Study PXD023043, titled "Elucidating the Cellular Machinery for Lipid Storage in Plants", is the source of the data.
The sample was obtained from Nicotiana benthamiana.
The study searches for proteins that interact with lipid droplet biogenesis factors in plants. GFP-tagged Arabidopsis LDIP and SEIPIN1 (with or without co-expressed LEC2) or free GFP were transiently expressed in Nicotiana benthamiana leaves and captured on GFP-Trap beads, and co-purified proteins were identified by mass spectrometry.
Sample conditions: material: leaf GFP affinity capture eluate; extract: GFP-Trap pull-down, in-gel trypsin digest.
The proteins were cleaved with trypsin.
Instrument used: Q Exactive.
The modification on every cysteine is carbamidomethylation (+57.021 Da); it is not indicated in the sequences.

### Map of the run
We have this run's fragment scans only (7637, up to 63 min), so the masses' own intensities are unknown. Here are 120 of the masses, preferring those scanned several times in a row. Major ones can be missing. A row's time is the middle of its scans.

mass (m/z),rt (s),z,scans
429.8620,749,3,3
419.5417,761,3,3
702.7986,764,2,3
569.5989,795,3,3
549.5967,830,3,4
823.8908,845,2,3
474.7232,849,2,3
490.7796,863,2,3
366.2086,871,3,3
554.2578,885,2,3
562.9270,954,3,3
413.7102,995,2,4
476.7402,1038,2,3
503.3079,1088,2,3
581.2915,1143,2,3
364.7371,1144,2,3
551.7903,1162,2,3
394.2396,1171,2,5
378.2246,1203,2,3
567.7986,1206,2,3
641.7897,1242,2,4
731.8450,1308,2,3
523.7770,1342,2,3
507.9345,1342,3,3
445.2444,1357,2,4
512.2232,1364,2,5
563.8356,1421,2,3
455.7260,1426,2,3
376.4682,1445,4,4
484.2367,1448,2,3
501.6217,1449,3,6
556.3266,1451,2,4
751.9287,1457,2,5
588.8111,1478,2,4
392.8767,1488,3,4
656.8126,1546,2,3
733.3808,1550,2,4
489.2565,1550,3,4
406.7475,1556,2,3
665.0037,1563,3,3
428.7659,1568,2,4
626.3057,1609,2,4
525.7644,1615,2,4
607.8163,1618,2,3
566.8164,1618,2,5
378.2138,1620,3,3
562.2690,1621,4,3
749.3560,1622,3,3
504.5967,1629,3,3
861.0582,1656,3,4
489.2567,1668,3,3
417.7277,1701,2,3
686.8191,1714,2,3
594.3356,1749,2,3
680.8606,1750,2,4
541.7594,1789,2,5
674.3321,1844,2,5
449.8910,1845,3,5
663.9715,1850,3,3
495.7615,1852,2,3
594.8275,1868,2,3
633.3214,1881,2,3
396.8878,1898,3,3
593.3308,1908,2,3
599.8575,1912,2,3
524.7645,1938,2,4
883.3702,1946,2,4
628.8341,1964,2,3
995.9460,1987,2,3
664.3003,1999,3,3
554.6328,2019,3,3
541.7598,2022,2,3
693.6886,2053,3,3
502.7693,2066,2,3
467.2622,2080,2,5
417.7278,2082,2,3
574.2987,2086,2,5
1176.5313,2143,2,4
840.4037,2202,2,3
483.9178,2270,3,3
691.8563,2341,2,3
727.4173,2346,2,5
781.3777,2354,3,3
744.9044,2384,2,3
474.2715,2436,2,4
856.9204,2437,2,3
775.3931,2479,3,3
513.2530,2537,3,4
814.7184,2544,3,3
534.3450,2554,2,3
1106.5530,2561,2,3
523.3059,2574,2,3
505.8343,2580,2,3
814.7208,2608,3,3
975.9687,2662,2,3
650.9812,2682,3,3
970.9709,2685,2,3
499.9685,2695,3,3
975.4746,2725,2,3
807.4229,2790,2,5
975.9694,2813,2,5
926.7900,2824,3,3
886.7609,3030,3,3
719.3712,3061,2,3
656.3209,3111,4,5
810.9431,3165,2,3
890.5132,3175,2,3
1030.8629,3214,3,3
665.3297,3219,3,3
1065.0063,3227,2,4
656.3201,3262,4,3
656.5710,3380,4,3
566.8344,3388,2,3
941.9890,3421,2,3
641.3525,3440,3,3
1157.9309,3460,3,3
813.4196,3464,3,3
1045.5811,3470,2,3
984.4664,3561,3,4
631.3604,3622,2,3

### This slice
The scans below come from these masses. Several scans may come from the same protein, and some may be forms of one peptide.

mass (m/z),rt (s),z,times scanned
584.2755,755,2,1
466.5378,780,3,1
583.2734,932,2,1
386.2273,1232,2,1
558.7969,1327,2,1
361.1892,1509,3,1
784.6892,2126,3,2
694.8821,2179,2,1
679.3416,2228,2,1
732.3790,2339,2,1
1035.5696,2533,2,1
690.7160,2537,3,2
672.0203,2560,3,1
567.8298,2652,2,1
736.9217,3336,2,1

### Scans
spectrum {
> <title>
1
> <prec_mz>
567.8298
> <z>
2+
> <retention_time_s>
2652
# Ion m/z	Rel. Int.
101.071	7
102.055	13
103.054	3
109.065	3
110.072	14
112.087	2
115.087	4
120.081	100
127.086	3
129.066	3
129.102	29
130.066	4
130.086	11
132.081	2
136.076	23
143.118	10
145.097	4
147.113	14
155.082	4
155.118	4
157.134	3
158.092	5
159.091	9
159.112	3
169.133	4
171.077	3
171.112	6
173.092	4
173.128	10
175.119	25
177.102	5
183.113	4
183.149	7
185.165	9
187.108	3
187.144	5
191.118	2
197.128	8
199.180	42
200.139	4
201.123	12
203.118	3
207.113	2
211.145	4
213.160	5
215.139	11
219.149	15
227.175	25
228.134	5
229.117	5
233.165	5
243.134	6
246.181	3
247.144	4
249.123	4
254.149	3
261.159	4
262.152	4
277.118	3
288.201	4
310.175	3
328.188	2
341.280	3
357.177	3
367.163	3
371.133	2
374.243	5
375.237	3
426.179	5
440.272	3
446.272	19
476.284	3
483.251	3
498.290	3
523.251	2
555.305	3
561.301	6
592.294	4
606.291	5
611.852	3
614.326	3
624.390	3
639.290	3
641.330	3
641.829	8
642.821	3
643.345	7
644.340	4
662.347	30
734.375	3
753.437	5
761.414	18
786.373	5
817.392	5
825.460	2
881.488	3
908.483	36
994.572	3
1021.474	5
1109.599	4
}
Interpreted peaks: 112.087 imm R-17 | 120.081 imm F | 158.092 y_1-17 | 173.128 int VT-28 | 175.119 y_1 | 183.113 int VT-18 | 187.144 int TL-28 | 197.128 int TL-18 | 199.180 a_2 | 201.123 int VT | 215.139 int TL | 219.149 int FV-28 | 227.175 b_2 | 233.165 int LF-28 | 247.144 int FV | 261.159 int LF | 288.201 y_2 | 374.243 b_3 | 446.272 y_4 | 561.301 y_5 | 644.340 y_6-18 | 662.347 y_6 | 761.414 y_7 | 908.483 y_8
Candidate: LLFVTDGTLR
Est. probability: 99%

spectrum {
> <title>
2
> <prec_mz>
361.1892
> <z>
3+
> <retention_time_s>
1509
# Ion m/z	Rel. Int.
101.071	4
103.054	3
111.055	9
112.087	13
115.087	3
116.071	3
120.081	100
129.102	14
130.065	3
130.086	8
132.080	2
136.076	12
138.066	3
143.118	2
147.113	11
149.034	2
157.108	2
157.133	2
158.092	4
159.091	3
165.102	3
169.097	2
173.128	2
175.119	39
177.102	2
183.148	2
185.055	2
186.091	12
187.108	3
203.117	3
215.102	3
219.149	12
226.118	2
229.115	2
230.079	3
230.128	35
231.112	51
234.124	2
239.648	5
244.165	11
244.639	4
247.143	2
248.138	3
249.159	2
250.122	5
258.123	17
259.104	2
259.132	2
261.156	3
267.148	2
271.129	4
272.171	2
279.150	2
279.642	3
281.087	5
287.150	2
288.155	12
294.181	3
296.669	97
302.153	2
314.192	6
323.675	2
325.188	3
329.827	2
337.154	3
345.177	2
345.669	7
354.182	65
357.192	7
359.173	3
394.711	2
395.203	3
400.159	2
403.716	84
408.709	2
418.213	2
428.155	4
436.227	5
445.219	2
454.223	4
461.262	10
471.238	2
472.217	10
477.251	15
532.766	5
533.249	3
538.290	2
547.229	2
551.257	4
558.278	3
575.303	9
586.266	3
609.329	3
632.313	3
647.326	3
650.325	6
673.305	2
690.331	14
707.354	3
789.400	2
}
Interpreted peaks: 101.071 a_1 | 112.087 imm R-17 | 120.081 imm F | 157.108 y_1-18 | 158.092 y_1-17 | 175.119 y_1 | 187.108 int VD-28 | 215.102 int VD | 219.149 int FV-28 | 230.079 int DN | 239.648 y_3^2 | 247.143 int FV | 248.138 a_2 | 258.123 b_2-18 | 259.104 b_2-17 | 288.155 y_4-17^2 | 296.669 y_4^2 | 314.192 y_2-17 | 345.177 y_5-18^2 | 345.669 y_5-17^2 | 354.182 y_5^2 | 357.192 b_3-18 | 394.711 y_6-18^2 | 395.203 y_6-17^2 | 403.716 y_6^2 | 445.219 b_7-18^2 | 454.223 b_7^2 | 461.262 y_3-17 | 472.217 b_4-18 | 477.251 y_7^2 | 533.249 int DNFR | 575.303 y_4-17 | 586.266 b_5-18 | 690.331 y_5-17 | 707.354 y_5 | 789.400 y_6-17
Candidate: QFVDNFRR
Est. probability: 99%

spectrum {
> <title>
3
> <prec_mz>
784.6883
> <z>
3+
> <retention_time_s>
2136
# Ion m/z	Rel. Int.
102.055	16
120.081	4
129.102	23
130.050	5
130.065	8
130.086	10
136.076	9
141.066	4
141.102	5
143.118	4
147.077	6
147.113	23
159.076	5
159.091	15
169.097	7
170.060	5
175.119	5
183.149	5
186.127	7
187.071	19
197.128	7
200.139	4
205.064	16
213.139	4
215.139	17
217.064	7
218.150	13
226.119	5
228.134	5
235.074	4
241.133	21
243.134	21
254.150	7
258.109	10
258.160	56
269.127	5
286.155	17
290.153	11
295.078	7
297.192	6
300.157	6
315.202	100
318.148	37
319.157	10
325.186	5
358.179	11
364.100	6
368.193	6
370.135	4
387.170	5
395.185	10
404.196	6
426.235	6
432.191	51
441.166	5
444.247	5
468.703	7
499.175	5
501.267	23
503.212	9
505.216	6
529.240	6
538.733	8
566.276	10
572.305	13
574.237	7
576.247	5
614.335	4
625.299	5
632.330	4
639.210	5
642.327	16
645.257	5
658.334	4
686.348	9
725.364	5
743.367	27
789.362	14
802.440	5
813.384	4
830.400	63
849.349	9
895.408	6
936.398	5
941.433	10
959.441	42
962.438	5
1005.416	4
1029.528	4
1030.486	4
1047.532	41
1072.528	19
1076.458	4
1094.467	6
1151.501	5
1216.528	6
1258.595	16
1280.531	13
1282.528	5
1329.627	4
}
Interpreted peaks: no ion series assigned
Candidate: unassigned

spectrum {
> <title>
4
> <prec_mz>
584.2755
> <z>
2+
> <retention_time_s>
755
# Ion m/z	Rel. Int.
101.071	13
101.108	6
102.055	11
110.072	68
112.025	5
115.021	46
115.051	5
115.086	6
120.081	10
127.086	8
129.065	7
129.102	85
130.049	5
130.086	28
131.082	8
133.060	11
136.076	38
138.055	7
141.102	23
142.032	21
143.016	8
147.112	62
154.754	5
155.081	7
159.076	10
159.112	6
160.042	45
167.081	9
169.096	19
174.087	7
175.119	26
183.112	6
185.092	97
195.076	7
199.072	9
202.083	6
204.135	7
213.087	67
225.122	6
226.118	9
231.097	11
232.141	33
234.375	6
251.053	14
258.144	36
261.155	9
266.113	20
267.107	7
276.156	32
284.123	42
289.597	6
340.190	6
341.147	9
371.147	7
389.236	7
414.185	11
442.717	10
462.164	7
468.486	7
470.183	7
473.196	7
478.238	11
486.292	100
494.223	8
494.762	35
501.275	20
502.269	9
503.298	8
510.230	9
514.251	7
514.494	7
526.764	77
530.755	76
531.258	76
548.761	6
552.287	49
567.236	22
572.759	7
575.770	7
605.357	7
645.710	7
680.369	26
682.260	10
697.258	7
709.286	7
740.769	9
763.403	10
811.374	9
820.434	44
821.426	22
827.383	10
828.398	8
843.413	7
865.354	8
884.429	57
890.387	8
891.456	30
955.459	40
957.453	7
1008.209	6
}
Interpreted peaks: 101.071 int AG-28 | 101.108 imm K | 102.055 imm E | 110.072 imm H | 129.065 int AG | 129.102 y_1-18 | 130.086 y_1-17 | 141.102 int PA-28 | 147.112 y_1 | 169.096 int PA | 185.092 a_2 | 195.076 b_2-18 | 213.087 b_2 | 226.118 int PAG | 258.144 y_2-18 | 266.113 b_3-18 | 276.156 y_2 | 284.123 b_3 | 341.147 b_4 | 389.236 y_3 | 442.717 y_8^2 | 478.238 y_9^2 | 486.292 y_4 | 494.762 y_10-64^2 | 526.764 y_10^2 | 567.236 int PAGM[+15.9949]GH | 575.770 parent-17^2 | 680.369 y_6 | 682.260 b_7 | 763.403 y_7-64 | 820.434 y_8-64 | 828.398 b_9-64 | 884.429 y_8 | 955.459 y_9
Candidate: DPAGM[+15.9949]GHPLEK
Est. probability: 99%

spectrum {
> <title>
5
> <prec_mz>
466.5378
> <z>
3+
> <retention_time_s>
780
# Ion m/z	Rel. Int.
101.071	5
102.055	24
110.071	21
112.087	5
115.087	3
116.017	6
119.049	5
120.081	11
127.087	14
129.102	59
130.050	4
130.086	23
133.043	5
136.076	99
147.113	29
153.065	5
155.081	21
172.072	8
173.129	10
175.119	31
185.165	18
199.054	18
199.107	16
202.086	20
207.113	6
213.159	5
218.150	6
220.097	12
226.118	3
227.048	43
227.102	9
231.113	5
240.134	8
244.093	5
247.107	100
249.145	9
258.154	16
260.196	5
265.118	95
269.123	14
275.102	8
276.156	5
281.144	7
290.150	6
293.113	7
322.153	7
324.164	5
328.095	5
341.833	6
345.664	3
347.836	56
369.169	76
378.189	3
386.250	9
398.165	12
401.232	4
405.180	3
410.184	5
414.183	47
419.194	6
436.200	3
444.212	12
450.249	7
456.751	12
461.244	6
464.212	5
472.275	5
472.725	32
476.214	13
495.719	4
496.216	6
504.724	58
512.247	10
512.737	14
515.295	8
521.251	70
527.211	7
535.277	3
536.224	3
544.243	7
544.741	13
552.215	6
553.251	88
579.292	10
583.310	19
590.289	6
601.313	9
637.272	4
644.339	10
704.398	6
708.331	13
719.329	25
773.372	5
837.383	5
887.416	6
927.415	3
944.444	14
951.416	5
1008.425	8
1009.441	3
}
Interpreted peaks: 102.055 a_1 | 112.087 imm R-17 | 136.076 imm Y | 153.065 y_2-17^2 | 175.119 y_1 | 258.154 y_2-64 | 265.118 a_2 | 269.123 int PGN | 275.102 b_2-18 | 281.144 y_4-18^2 | 290.150 y_4^2 | 293.113 b_2 | 322.153 y_2 | 345.664 y_5-18^2 | 369.169 y_9^3 | 386.250 y_3-64 | 398.165 int PGNE | 405.180 int EKM[+15.9949] | 410.184 y_6-18^2 | 419.194 y_6^2 | 444.212 y_7-64^2 | 450.249 y_3 | 472.725 y_8-64^2 | 476.214 y_7^2 | 495.719 y_8-18^2 | 496.216 y_8-17^2 | 504.724 y_8^2 | 515.295 y_4-64 | 521.251 y_9-64^2 | 527.211 int PGNEE | 544.243 y_9-18^2 | 544.741 y_9-17^2 | 553.251 y_9^2 | 579.292 y_4 | 644.339 y_5-64 | 708.331 y_5 | 837.383 y_6 | 887.416 y_7-64 | 944.444 y_8-64 | 951.416 y_7
Candidate: EYPGNEEEKM[+15.9949]R
Est. probability: 99%

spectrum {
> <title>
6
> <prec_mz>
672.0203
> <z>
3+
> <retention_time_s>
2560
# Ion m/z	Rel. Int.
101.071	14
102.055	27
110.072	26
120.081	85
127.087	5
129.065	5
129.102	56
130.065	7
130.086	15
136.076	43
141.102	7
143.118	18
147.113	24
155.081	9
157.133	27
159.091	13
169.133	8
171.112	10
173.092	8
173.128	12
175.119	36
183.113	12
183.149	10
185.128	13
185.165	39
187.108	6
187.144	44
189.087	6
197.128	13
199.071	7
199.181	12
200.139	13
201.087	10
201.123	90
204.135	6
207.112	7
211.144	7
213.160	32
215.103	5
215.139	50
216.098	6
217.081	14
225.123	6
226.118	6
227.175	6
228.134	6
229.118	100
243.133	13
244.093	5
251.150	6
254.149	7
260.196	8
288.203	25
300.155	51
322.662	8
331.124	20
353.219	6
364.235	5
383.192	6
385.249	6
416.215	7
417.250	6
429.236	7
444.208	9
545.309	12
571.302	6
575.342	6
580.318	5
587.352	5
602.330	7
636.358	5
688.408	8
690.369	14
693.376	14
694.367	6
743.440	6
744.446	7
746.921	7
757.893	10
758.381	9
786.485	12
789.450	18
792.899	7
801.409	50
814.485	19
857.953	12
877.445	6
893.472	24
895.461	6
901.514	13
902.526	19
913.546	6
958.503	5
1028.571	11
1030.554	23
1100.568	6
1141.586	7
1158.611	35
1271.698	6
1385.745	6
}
Interpreted peaks: 101.071 imm Q | 102.055 imm E | 175.119 y_1 | 201.123 a_2 | 229.118 b_2 | 288.203 y_2 | 300.155 b_3 | 331.124 int SEN | 417.250 y_3 | 444.208 int ISEN | 545.309 y_4 | 571.302 y_9-17^2 | 636.358 y_10^2 | 693.376 y_11^2 | 757.893 y_12^2 | 786.485 y_6 | 792.899 y_13-17^2 | 801.409 y_13^2 | 857.953 y_14^2 | 893.472 y_15^2 | 901.514 y_7 | 1030.554 y_8 | 1141.586 y_9-17 | 1158.611 y_9 | 1271.698 y_10 | 1385.745 y_11
Candidate: VEAISENIQEDIKQEIR
Est. probability: 99%

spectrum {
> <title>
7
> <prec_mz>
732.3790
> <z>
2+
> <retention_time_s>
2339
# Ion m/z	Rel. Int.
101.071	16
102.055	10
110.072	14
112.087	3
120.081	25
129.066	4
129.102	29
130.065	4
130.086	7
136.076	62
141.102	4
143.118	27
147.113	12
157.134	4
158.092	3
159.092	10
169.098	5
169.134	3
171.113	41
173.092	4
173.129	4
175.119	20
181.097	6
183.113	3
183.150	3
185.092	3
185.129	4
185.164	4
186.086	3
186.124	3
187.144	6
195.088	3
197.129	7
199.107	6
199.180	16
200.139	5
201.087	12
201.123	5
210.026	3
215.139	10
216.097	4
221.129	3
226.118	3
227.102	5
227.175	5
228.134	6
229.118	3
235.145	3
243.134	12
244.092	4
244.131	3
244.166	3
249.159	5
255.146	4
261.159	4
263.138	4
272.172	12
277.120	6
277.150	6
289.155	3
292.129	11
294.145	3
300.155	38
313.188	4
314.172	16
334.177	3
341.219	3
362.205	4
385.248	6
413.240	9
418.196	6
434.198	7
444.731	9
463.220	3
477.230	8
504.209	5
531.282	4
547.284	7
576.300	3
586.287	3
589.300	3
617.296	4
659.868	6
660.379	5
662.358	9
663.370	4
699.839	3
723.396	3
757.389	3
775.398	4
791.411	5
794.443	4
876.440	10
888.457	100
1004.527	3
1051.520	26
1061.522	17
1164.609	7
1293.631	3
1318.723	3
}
Interpreted peaks: 102.055 imm E | 112.087 imm R-17 | 136.076 imm Y | 143.118 a_2 | 158.092 y_1-17 | 171.113 b_2 | 173.092 int AE-28 | 175.119 y_1 | 199.107 int PE-28 | 200.139 int NI-28 | 201.087 int AE | 215.139 int EL-28 | 227.102 int PE | 228.134 int NI | 243.134 int EL | 255.146 y_2-17 | 272.172 y_2 | 300.155 b_3 | 314.172 int AEL | 413.240 b_4 | 444.731 y_7^2 | 477.230 int AELY | 504.209 int PEYN | 576.300 b_5 | 617.296 int PEYNI | 662.358 y_5 | 791.411 y_6 | 888.457 y_7 | 1051.520 y_8 | 1164.609 y_9
Candidate: VAELYPEYNIPR
Est. probability: 99%

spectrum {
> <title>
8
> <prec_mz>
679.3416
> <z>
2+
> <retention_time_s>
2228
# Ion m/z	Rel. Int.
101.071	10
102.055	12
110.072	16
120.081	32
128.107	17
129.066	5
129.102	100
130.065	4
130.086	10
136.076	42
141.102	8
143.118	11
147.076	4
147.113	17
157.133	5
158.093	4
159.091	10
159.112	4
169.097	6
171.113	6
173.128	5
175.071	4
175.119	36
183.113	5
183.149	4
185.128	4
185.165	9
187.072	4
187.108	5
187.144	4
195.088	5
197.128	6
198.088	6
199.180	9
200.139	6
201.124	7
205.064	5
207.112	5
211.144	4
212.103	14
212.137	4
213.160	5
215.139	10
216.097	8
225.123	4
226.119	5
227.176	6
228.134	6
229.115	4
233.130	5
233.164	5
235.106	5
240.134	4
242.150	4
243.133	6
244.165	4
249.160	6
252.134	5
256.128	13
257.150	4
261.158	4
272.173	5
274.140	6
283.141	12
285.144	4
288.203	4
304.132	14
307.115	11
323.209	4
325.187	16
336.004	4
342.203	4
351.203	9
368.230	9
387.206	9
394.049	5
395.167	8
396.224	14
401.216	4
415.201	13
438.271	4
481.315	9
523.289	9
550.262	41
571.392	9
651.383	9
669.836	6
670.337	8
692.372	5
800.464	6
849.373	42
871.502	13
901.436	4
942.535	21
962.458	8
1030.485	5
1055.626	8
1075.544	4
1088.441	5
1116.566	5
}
Interpreted peaks: 136.076 imm Y | 141.102 a_2 | 158.093 y_1-17 | 169.097 b_2 | 175.119 y_1 | 283.141 b_3 | 325.187 int PNL | 368.230 a_4 | 396.224 b_4 | 438.271 int PNLL | 550.262 y_4 | 670.337 parent-18^2 | 849.373 y_7 | 962.458 y_8 | 1075.544 y_9
Candidate: APNLLPSDPYDR
Est. probability: 99%

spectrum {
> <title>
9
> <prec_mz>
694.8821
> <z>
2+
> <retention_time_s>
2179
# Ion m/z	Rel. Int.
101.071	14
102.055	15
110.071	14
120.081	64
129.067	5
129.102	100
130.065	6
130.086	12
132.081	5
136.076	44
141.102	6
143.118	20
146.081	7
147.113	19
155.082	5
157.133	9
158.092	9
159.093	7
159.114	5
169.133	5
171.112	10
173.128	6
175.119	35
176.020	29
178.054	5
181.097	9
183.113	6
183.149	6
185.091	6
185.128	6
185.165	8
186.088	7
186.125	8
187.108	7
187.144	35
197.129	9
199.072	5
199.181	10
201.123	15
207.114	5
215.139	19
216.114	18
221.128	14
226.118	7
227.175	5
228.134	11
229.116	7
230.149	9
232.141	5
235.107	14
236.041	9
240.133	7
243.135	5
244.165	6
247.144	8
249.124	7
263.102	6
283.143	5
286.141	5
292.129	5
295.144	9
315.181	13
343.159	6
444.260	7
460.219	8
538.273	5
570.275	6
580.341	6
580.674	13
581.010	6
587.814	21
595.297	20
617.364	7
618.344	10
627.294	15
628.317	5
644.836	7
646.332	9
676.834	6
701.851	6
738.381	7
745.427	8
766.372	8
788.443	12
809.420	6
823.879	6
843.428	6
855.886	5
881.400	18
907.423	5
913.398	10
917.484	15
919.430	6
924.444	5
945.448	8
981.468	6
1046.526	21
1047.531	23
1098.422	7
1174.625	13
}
Interpreted peaks: 102.055 imm E | 158.092 y_1-17 | 159.093 imm W | 175.119 y_1 | 187.144 a_2 | 197.129 b_2-18 | 215.139 b_2 | 587.814 y_10^2 | 788.443 y_7 | 917.484 y_8 | 1046.526 y_9 | 1047.531 y_9 iso1 | 1174.625 y_10
Candidate: TIKEEGIGSLWR
Est. probability: 99%

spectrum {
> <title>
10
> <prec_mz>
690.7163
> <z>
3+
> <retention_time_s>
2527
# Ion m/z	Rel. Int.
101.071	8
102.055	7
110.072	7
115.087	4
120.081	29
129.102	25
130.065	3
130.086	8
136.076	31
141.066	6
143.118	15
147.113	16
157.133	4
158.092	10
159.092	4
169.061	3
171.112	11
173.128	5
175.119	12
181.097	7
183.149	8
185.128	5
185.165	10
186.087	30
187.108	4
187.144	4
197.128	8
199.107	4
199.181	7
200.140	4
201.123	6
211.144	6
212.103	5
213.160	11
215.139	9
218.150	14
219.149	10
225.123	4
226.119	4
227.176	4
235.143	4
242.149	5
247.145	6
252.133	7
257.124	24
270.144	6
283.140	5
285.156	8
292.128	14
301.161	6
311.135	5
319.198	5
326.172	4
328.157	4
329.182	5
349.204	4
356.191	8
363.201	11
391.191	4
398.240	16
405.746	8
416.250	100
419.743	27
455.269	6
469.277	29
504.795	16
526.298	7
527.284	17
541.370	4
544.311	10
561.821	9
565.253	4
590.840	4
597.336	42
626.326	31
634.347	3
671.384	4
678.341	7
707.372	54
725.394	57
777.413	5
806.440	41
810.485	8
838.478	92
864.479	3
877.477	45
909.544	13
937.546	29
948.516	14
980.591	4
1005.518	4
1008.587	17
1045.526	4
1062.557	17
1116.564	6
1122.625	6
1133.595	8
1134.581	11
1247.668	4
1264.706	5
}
Interpreted peaks: 101.071 imm Q | 129.102 y_1-18 | 130.086 y_1-17 | 136.076 imm Y | 143.118 int VA-28 | 147.113 y_1 | 158.092 int AN-28 | 171.112 int VA | 181.097 int PT-18 | 183.149 int PL-28 | 185.165 int VL-28 | 186.087 int AN | 199.107 int PT | 200.140 y_2-18 | 201.123 y_2-17 | 211.144 int PL | 213.160 int VL | 218.150 y_2 | 226.119 int QP | 242.149 int AAV | 247.145 b_5-18^2 | 252.133 int PTA-18 | 257.124 int ANA | 270.144 int PTA | 285.156 int VAN | 292.128 int YQ | 301.161 b_3 | 319.198 y_3 | 326.172 int PLD | 356.191 int VANA | 363.201 b_7^2 | 398.240 y_4-18 | 416.250 y_4 | 419.743 b_8^2 | 469.277 b_9^2 | 504.795 b_10^2 | 526.298 y_5-18 | 527.284 y_5-17 | 544.311 y_5 | 561.821 b_11^2 | 597.336 b_12^2 | 626.326 b_6 | 707.372 y_6 | 725.394 b_7 | 806.440 y_7 | 810.485 a_8 | 838.478 b_8 | 877.477 y_8 | 937.546 b_9 | 948.516 y_9 | 980.591 a_10 | 1008.587 b_10 | 1045.526 y_10-17 | 1062.557 y_10 | 1116.564 y_11-17 | 1122.625 b_11 | 1133.595 y_11 | 1247.668 b_13-17 | 1264.706 b_13
Candidate: SGRPLDVLVANAAVYQPTAK
Est. probability: 99%

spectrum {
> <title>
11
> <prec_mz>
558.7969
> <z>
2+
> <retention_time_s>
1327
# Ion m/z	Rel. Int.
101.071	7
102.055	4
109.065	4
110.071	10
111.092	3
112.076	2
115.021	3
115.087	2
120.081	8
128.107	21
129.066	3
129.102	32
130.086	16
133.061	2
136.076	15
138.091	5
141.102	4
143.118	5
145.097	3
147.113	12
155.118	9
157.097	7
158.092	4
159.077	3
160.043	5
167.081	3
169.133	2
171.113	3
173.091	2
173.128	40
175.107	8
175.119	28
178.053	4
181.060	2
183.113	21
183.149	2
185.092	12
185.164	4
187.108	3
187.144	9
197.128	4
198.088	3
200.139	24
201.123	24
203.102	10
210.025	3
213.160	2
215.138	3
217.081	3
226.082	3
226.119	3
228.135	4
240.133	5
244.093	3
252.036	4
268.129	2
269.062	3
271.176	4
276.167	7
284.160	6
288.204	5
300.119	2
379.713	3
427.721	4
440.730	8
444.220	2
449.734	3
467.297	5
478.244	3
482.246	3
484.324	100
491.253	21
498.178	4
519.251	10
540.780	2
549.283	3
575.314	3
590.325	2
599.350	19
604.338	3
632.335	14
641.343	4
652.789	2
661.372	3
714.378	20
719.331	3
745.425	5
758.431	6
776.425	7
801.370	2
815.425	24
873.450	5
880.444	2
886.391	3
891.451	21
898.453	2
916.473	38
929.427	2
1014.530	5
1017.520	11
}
Interpreted peaks: 158.092 y_1-17 | 169.133 int PV-28 | 173.128 a_2 | 175.107 int TT-28 | 175.119 y_1 | 183.113 b_2-18 | 185.092 int TT-18 | 185.164 int VI-28 | 197.128 int PV | 201.123 b_2 | 203.102 int TT | 213.160 int VI | 217.081 int TD | 271.176 y_2-17 | 284.160 b_3-18 | 288.204 y_2 | 449.734 y_8-18^2 | 467.297 y_4-17 | 484.324 y_4 | 599.350 y_5 | 714.378 y_6 | 815.425 y_7 | 916.473 y_8 | 1017.520 y_9
Candidate: VTTTDDPVIR
Est. probability: 99%

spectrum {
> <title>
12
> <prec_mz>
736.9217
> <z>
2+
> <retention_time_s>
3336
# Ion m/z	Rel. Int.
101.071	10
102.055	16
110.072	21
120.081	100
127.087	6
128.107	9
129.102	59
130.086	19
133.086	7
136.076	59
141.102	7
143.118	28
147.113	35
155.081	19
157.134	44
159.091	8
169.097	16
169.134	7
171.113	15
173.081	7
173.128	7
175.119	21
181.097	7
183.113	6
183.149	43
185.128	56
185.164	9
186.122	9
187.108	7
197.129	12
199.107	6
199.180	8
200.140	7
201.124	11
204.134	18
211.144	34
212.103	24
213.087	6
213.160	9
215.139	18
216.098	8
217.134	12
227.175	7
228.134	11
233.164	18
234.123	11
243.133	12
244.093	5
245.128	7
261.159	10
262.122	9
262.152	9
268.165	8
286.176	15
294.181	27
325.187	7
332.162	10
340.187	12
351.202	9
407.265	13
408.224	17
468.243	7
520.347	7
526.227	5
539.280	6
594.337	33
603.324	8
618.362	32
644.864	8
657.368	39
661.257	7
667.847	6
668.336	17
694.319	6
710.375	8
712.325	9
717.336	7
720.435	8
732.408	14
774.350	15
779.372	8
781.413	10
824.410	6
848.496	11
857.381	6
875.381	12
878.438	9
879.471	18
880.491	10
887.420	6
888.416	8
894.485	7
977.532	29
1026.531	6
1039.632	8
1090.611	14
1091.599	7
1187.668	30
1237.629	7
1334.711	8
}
Interpreted peaks: 101.071 imm Q | 102.055 imm E | 120.081 imm F | 129.102 y_1-18 | 130.086 y_1-17 | 147.113 y_1 | 157.134 a_2 | 185.128 b_2 | 268.165 b_3-18 | 286.176 b_3 | 294.181 y_2 | 340.187 int PLE | 407.265 y_3 | 468.243 int PLEQ | 520.347 y_4 | 539.280 int PLEQA | 594.337 y_10^2 | 644.864 y_11^2 | 720.435 y_6 | 848.496 y_7 | 977.532 y_8 | 1090.611 y_9 | 1187.668 y_10
Candidate: ALTPLEQAEILFK
Est. probability: 99%

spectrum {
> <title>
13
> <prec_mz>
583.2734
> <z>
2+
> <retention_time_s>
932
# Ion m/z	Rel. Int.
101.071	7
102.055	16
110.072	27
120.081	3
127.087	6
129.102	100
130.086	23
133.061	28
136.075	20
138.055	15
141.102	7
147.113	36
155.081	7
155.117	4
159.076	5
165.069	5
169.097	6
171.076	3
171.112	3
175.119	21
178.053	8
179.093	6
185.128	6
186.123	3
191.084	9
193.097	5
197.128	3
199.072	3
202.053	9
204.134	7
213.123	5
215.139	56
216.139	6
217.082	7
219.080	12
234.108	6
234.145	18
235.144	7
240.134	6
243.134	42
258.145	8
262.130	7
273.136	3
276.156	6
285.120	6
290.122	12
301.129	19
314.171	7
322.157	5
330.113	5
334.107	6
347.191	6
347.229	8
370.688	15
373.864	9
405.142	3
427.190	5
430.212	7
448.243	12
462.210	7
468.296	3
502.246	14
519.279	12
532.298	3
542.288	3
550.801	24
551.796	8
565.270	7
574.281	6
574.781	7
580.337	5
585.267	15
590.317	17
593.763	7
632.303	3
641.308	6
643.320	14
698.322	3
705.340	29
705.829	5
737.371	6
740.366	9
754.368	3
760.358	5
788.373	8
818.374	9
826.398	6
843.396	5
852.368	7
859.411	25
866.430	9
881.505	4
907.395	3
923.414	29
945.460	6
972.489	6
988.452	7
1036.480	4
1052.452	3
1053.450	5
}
Interpreted peaks: 102.055 imm E | 129.102 y_1-18 | 130.086 y_1-17 | 147.113 y_1 | 215.139 a_2 | 243.134 b_2 | 258.145 y_2-18 | 276.156 y_2 | 314.171 b_3 | 334.107 int AM[+15.9949]D | 347.191 y_3 | 405.142 int AM[+15.9949]DA | 430.212 y_9-64^2 | 448.243 y_4 | 462.210 y_9^2 | 502.246 y_5-17 | 519.279 y_5 | 590.317 y_6 | 705.340 y_7 | 788.373 y_8-64 | 826.398 b_9-64 | 852.368 y_8 | 859.411 y_9-64 | 923.414 y_9 | 988.452 y_10-64 | 1052.452 y_10
Candidate: LEAM[+15.9949]DAATAEK
Est. probability: 99%

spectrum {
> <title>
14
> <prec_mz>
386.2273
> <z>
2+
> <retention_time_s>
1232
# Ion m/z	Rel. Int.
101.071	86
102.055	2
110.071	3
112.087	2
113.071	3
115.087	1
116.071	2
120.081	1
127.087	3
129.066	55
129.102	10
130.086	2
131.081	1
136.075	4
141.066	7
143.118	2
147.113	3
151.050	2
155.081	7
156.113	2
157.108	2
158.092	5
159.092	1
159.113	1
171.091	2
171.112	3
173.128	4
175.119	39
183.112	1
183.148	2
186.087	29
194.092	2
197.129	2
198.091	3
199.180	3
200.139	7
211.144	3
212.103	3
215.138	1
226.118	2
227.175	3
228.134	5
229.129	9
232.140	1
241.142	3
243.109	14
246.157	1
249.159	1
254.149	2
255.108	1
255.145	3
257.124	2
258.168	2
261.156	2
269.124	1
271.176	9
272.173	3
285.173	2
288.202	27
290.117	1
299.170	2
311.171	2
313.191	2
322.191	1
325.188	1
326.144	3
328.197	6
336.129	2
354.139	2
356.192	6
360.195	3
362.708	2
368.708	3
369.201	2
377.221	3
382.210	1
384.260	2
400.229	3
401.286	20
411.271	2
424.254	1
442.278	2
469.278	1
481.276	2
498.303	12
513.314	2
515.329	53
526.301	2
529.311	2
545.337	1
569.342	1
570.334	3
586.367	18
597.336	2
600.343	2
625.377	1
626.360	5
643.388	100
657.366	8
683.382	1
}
Interpreted peaks: 101.071 a_2 | 112.087 imm R-17 | 129.066 b_2 | 157.108 y_1-18 | 158.092 a_3 | 175.119 y_1 | 186.087 b_3 | 199.180 int IL-28 | 200.139 int NI-28 | 227.175 int IL | 228.134 int NI | 229.129 a_4 | 243.109 int GAN | 257.124 b_4 | 258.168 y_4^2 | 271.176 y_2-17 | 285.173 y_5-17^2 | 288.202 y_2 | 299.170 int ANI | 354.139 b_5-17 | 356.192 int GANI | 377.221 parent-18^2 | 384.260 y_3-17 | 401.286 y_3 | 498.303 y_4-17 | 515.329 y_4 | 569.342 y_5-17 | 586.367 y_5 | 597.336 b_7 | 626.360 y_6-17 | 643.388 y_6
Candidate: GAGANILR
Est. probability: 99%

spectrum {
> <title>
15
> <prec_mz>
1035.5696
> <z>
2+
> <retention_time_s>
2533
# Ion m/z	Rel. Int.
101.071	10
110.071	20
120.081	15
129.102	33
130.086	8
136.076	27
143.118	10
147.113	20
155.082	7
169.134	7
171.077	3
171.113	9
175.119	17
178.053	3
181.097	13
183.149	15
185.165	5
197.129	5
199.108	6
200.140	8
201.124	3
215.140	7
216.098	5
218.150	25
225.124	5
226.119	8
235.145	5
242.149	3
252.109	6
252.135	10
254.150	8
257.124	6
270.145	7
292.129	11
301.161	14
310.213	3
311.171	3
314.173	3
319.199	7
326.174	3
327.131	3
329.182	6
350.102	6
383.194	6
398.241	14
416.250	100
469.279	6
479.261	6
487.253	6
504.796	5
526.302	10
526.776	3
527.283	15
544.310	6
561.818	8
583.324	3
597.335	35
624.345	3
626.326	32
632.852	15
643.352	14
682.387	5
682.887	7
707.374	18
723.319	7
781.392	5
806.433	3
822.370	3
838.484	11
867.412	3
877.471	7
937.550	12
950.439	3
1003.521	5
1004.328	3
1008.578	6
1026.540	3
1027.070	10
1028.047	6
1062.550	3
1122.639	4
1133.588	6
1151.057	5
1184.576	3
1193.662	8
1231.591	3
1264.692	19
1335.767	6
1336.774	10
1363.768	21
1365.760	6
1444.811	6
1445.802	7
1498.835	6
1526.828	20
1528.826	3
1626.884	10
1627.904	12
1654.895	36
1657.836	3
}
The same neutral mass as scan 10, in a different charge state and at about the same time. The peaks in common include that scan's y_3, y_4, y_5, y_6, y_7, y_8, y_10 and y_11.
Interpreted peaks: 101.071 imm Q | 129.102 y_1-18 | 130.086 y_1-17 | 136.076 imm Y | 143.118 int VA-28 | 147.113 y_1 | 171.113 int VA | 181.097 int PT-18 | 199.108 int PT | 200.140 y_2-18 | 201.124 y_2-17 | 218.150 y_2 | 226.119 int QP | 242.149 int AAV | 252.135 int PTA-18 | 257.124 int ANA | 270.145 int PTA | 292.129 int YQ | 301.161 b_3 | 319.199 y_3 | 398.241 y_4-18 | 416.250 y_4 | 504.796 b_10^2 | 526.302 y_5-18 | 527.283 y_5-17 | 544.310 y_5 | 561.818 b_11^2 | 597.335 b_12^2 | 624.345 b_13-17^2 | 626.326 b_6 | 632.852 b_13^2 | 682.387 b_14^2 | 682.887 b_14^2 iso1 | 707.374 y_6 | 806.433 y_7 | 838.484 b_8 | 877.471 y_8 | 937.550 b_9 | 1008.578 b_10 | 1027.070 parent-17^2 | 1062.550 y_10 | 1122.639 b_11 | 1133.588 y_11 | 1193.662 b_12 | 1264.692 b_13 | 1335.767 a_14 | 1363.768 b_14 | 1444.811 y_14 | 1445.802 y_14 iso1 | 1498.835 a_15 | 1526.828 b_15 | 1654.895 b_16
Candidate: SGRPLDVLVANAAVYQPTAK
Est. probability: 99%

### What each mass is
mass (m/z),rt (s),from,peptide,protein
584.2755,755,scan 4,DPAGM[+15.9949]GHPLEK,sulfate adenylyltransferase (A0A1U7X7F4)
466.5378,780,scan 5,EYPGNEEEKM[+15.9949]R,ABC transporter F family member 1 (A0A1U7XA78)
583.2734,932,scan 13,LEAM[+15.9949]DAATAEK,ABC transporter F family member 1 (A0A1U7XA78)
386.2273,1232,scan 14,GAGANILR,ADP/ATP translocase (A0A1U7VG88)
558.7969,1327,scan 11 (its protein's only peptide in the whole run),VTTTDDPVIR,Eukaryotic translation initiation factor 3 subunit D (A0A1U7URV8) (rests on one peptide)
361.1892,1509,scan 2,QFVDNFRR,NADPH-protochlorophyllide oxidoreductase (A0A1U7WK94)
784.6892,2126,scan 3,not assigned,-
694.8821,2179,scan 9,TIKEEGIGSLWR,a variant or close relative of ADP/ATP translocase (A0A1U7VG88)
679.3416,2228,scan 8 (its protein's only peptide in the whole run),APNLLPSDPYDR,Probable glutathione S-transferase (Q03666) (rests on one peptide)
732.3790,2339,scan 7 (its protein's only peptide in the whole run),VAELYPEYNIPR,Cinnamoyl-CoA reductase 1-like (A0A024AXE8) (rests on one peptide)
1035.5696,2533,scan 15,SGRPLDVLVANAAVYQPTAK,NADPH-protochlorophyllide oxidoreductase (A0A1U7WK94)
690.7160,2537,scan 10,SGRPLDVLVANAAVYQPTAK,NADPH-protochlorophyllide oxidoreductase (A0A1U7WK94)
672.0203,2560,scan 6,VEAISENIQEDIKQEIR,4-alpha-glucanotransferase DPE2 (A0AC58TLN6)
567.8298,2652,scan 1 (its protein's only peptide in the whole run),LLFVTDGTLR,Probable fructokinase-4 (A0A1U7WD73) (rests on one peptide)
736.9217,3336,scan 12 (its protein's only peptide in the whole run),ALTPLEQAEILFK,"Divinyl chlorophyllide a 8-vinyl-reductase, chloroplastic (A0A1U7VEP6) (rests on one peptide)"

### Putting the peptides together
- Scans 2, 10 and 15: 2 peptides of NADPH-protochlorophyllide oxidoreductase (LOC104224690, A0A1U7WK94, Nicotiana sylvestris). These scans cover residues 151-178 of its 397 residues.
- Scans 5 and 13: 2 peptides of ABC transporter F family member 1 (LOC104236710, A0A1U7XA78, Nicotiana sylvestris). These scans cover residues 187-197 and 476-486 of its 602 residues.
- Scans 9 and 14: 2 peptides of ADP/ATP translocase (LOC104213124, A0A1U7VG88, Nicotiana sylvestris) or of its close relatives.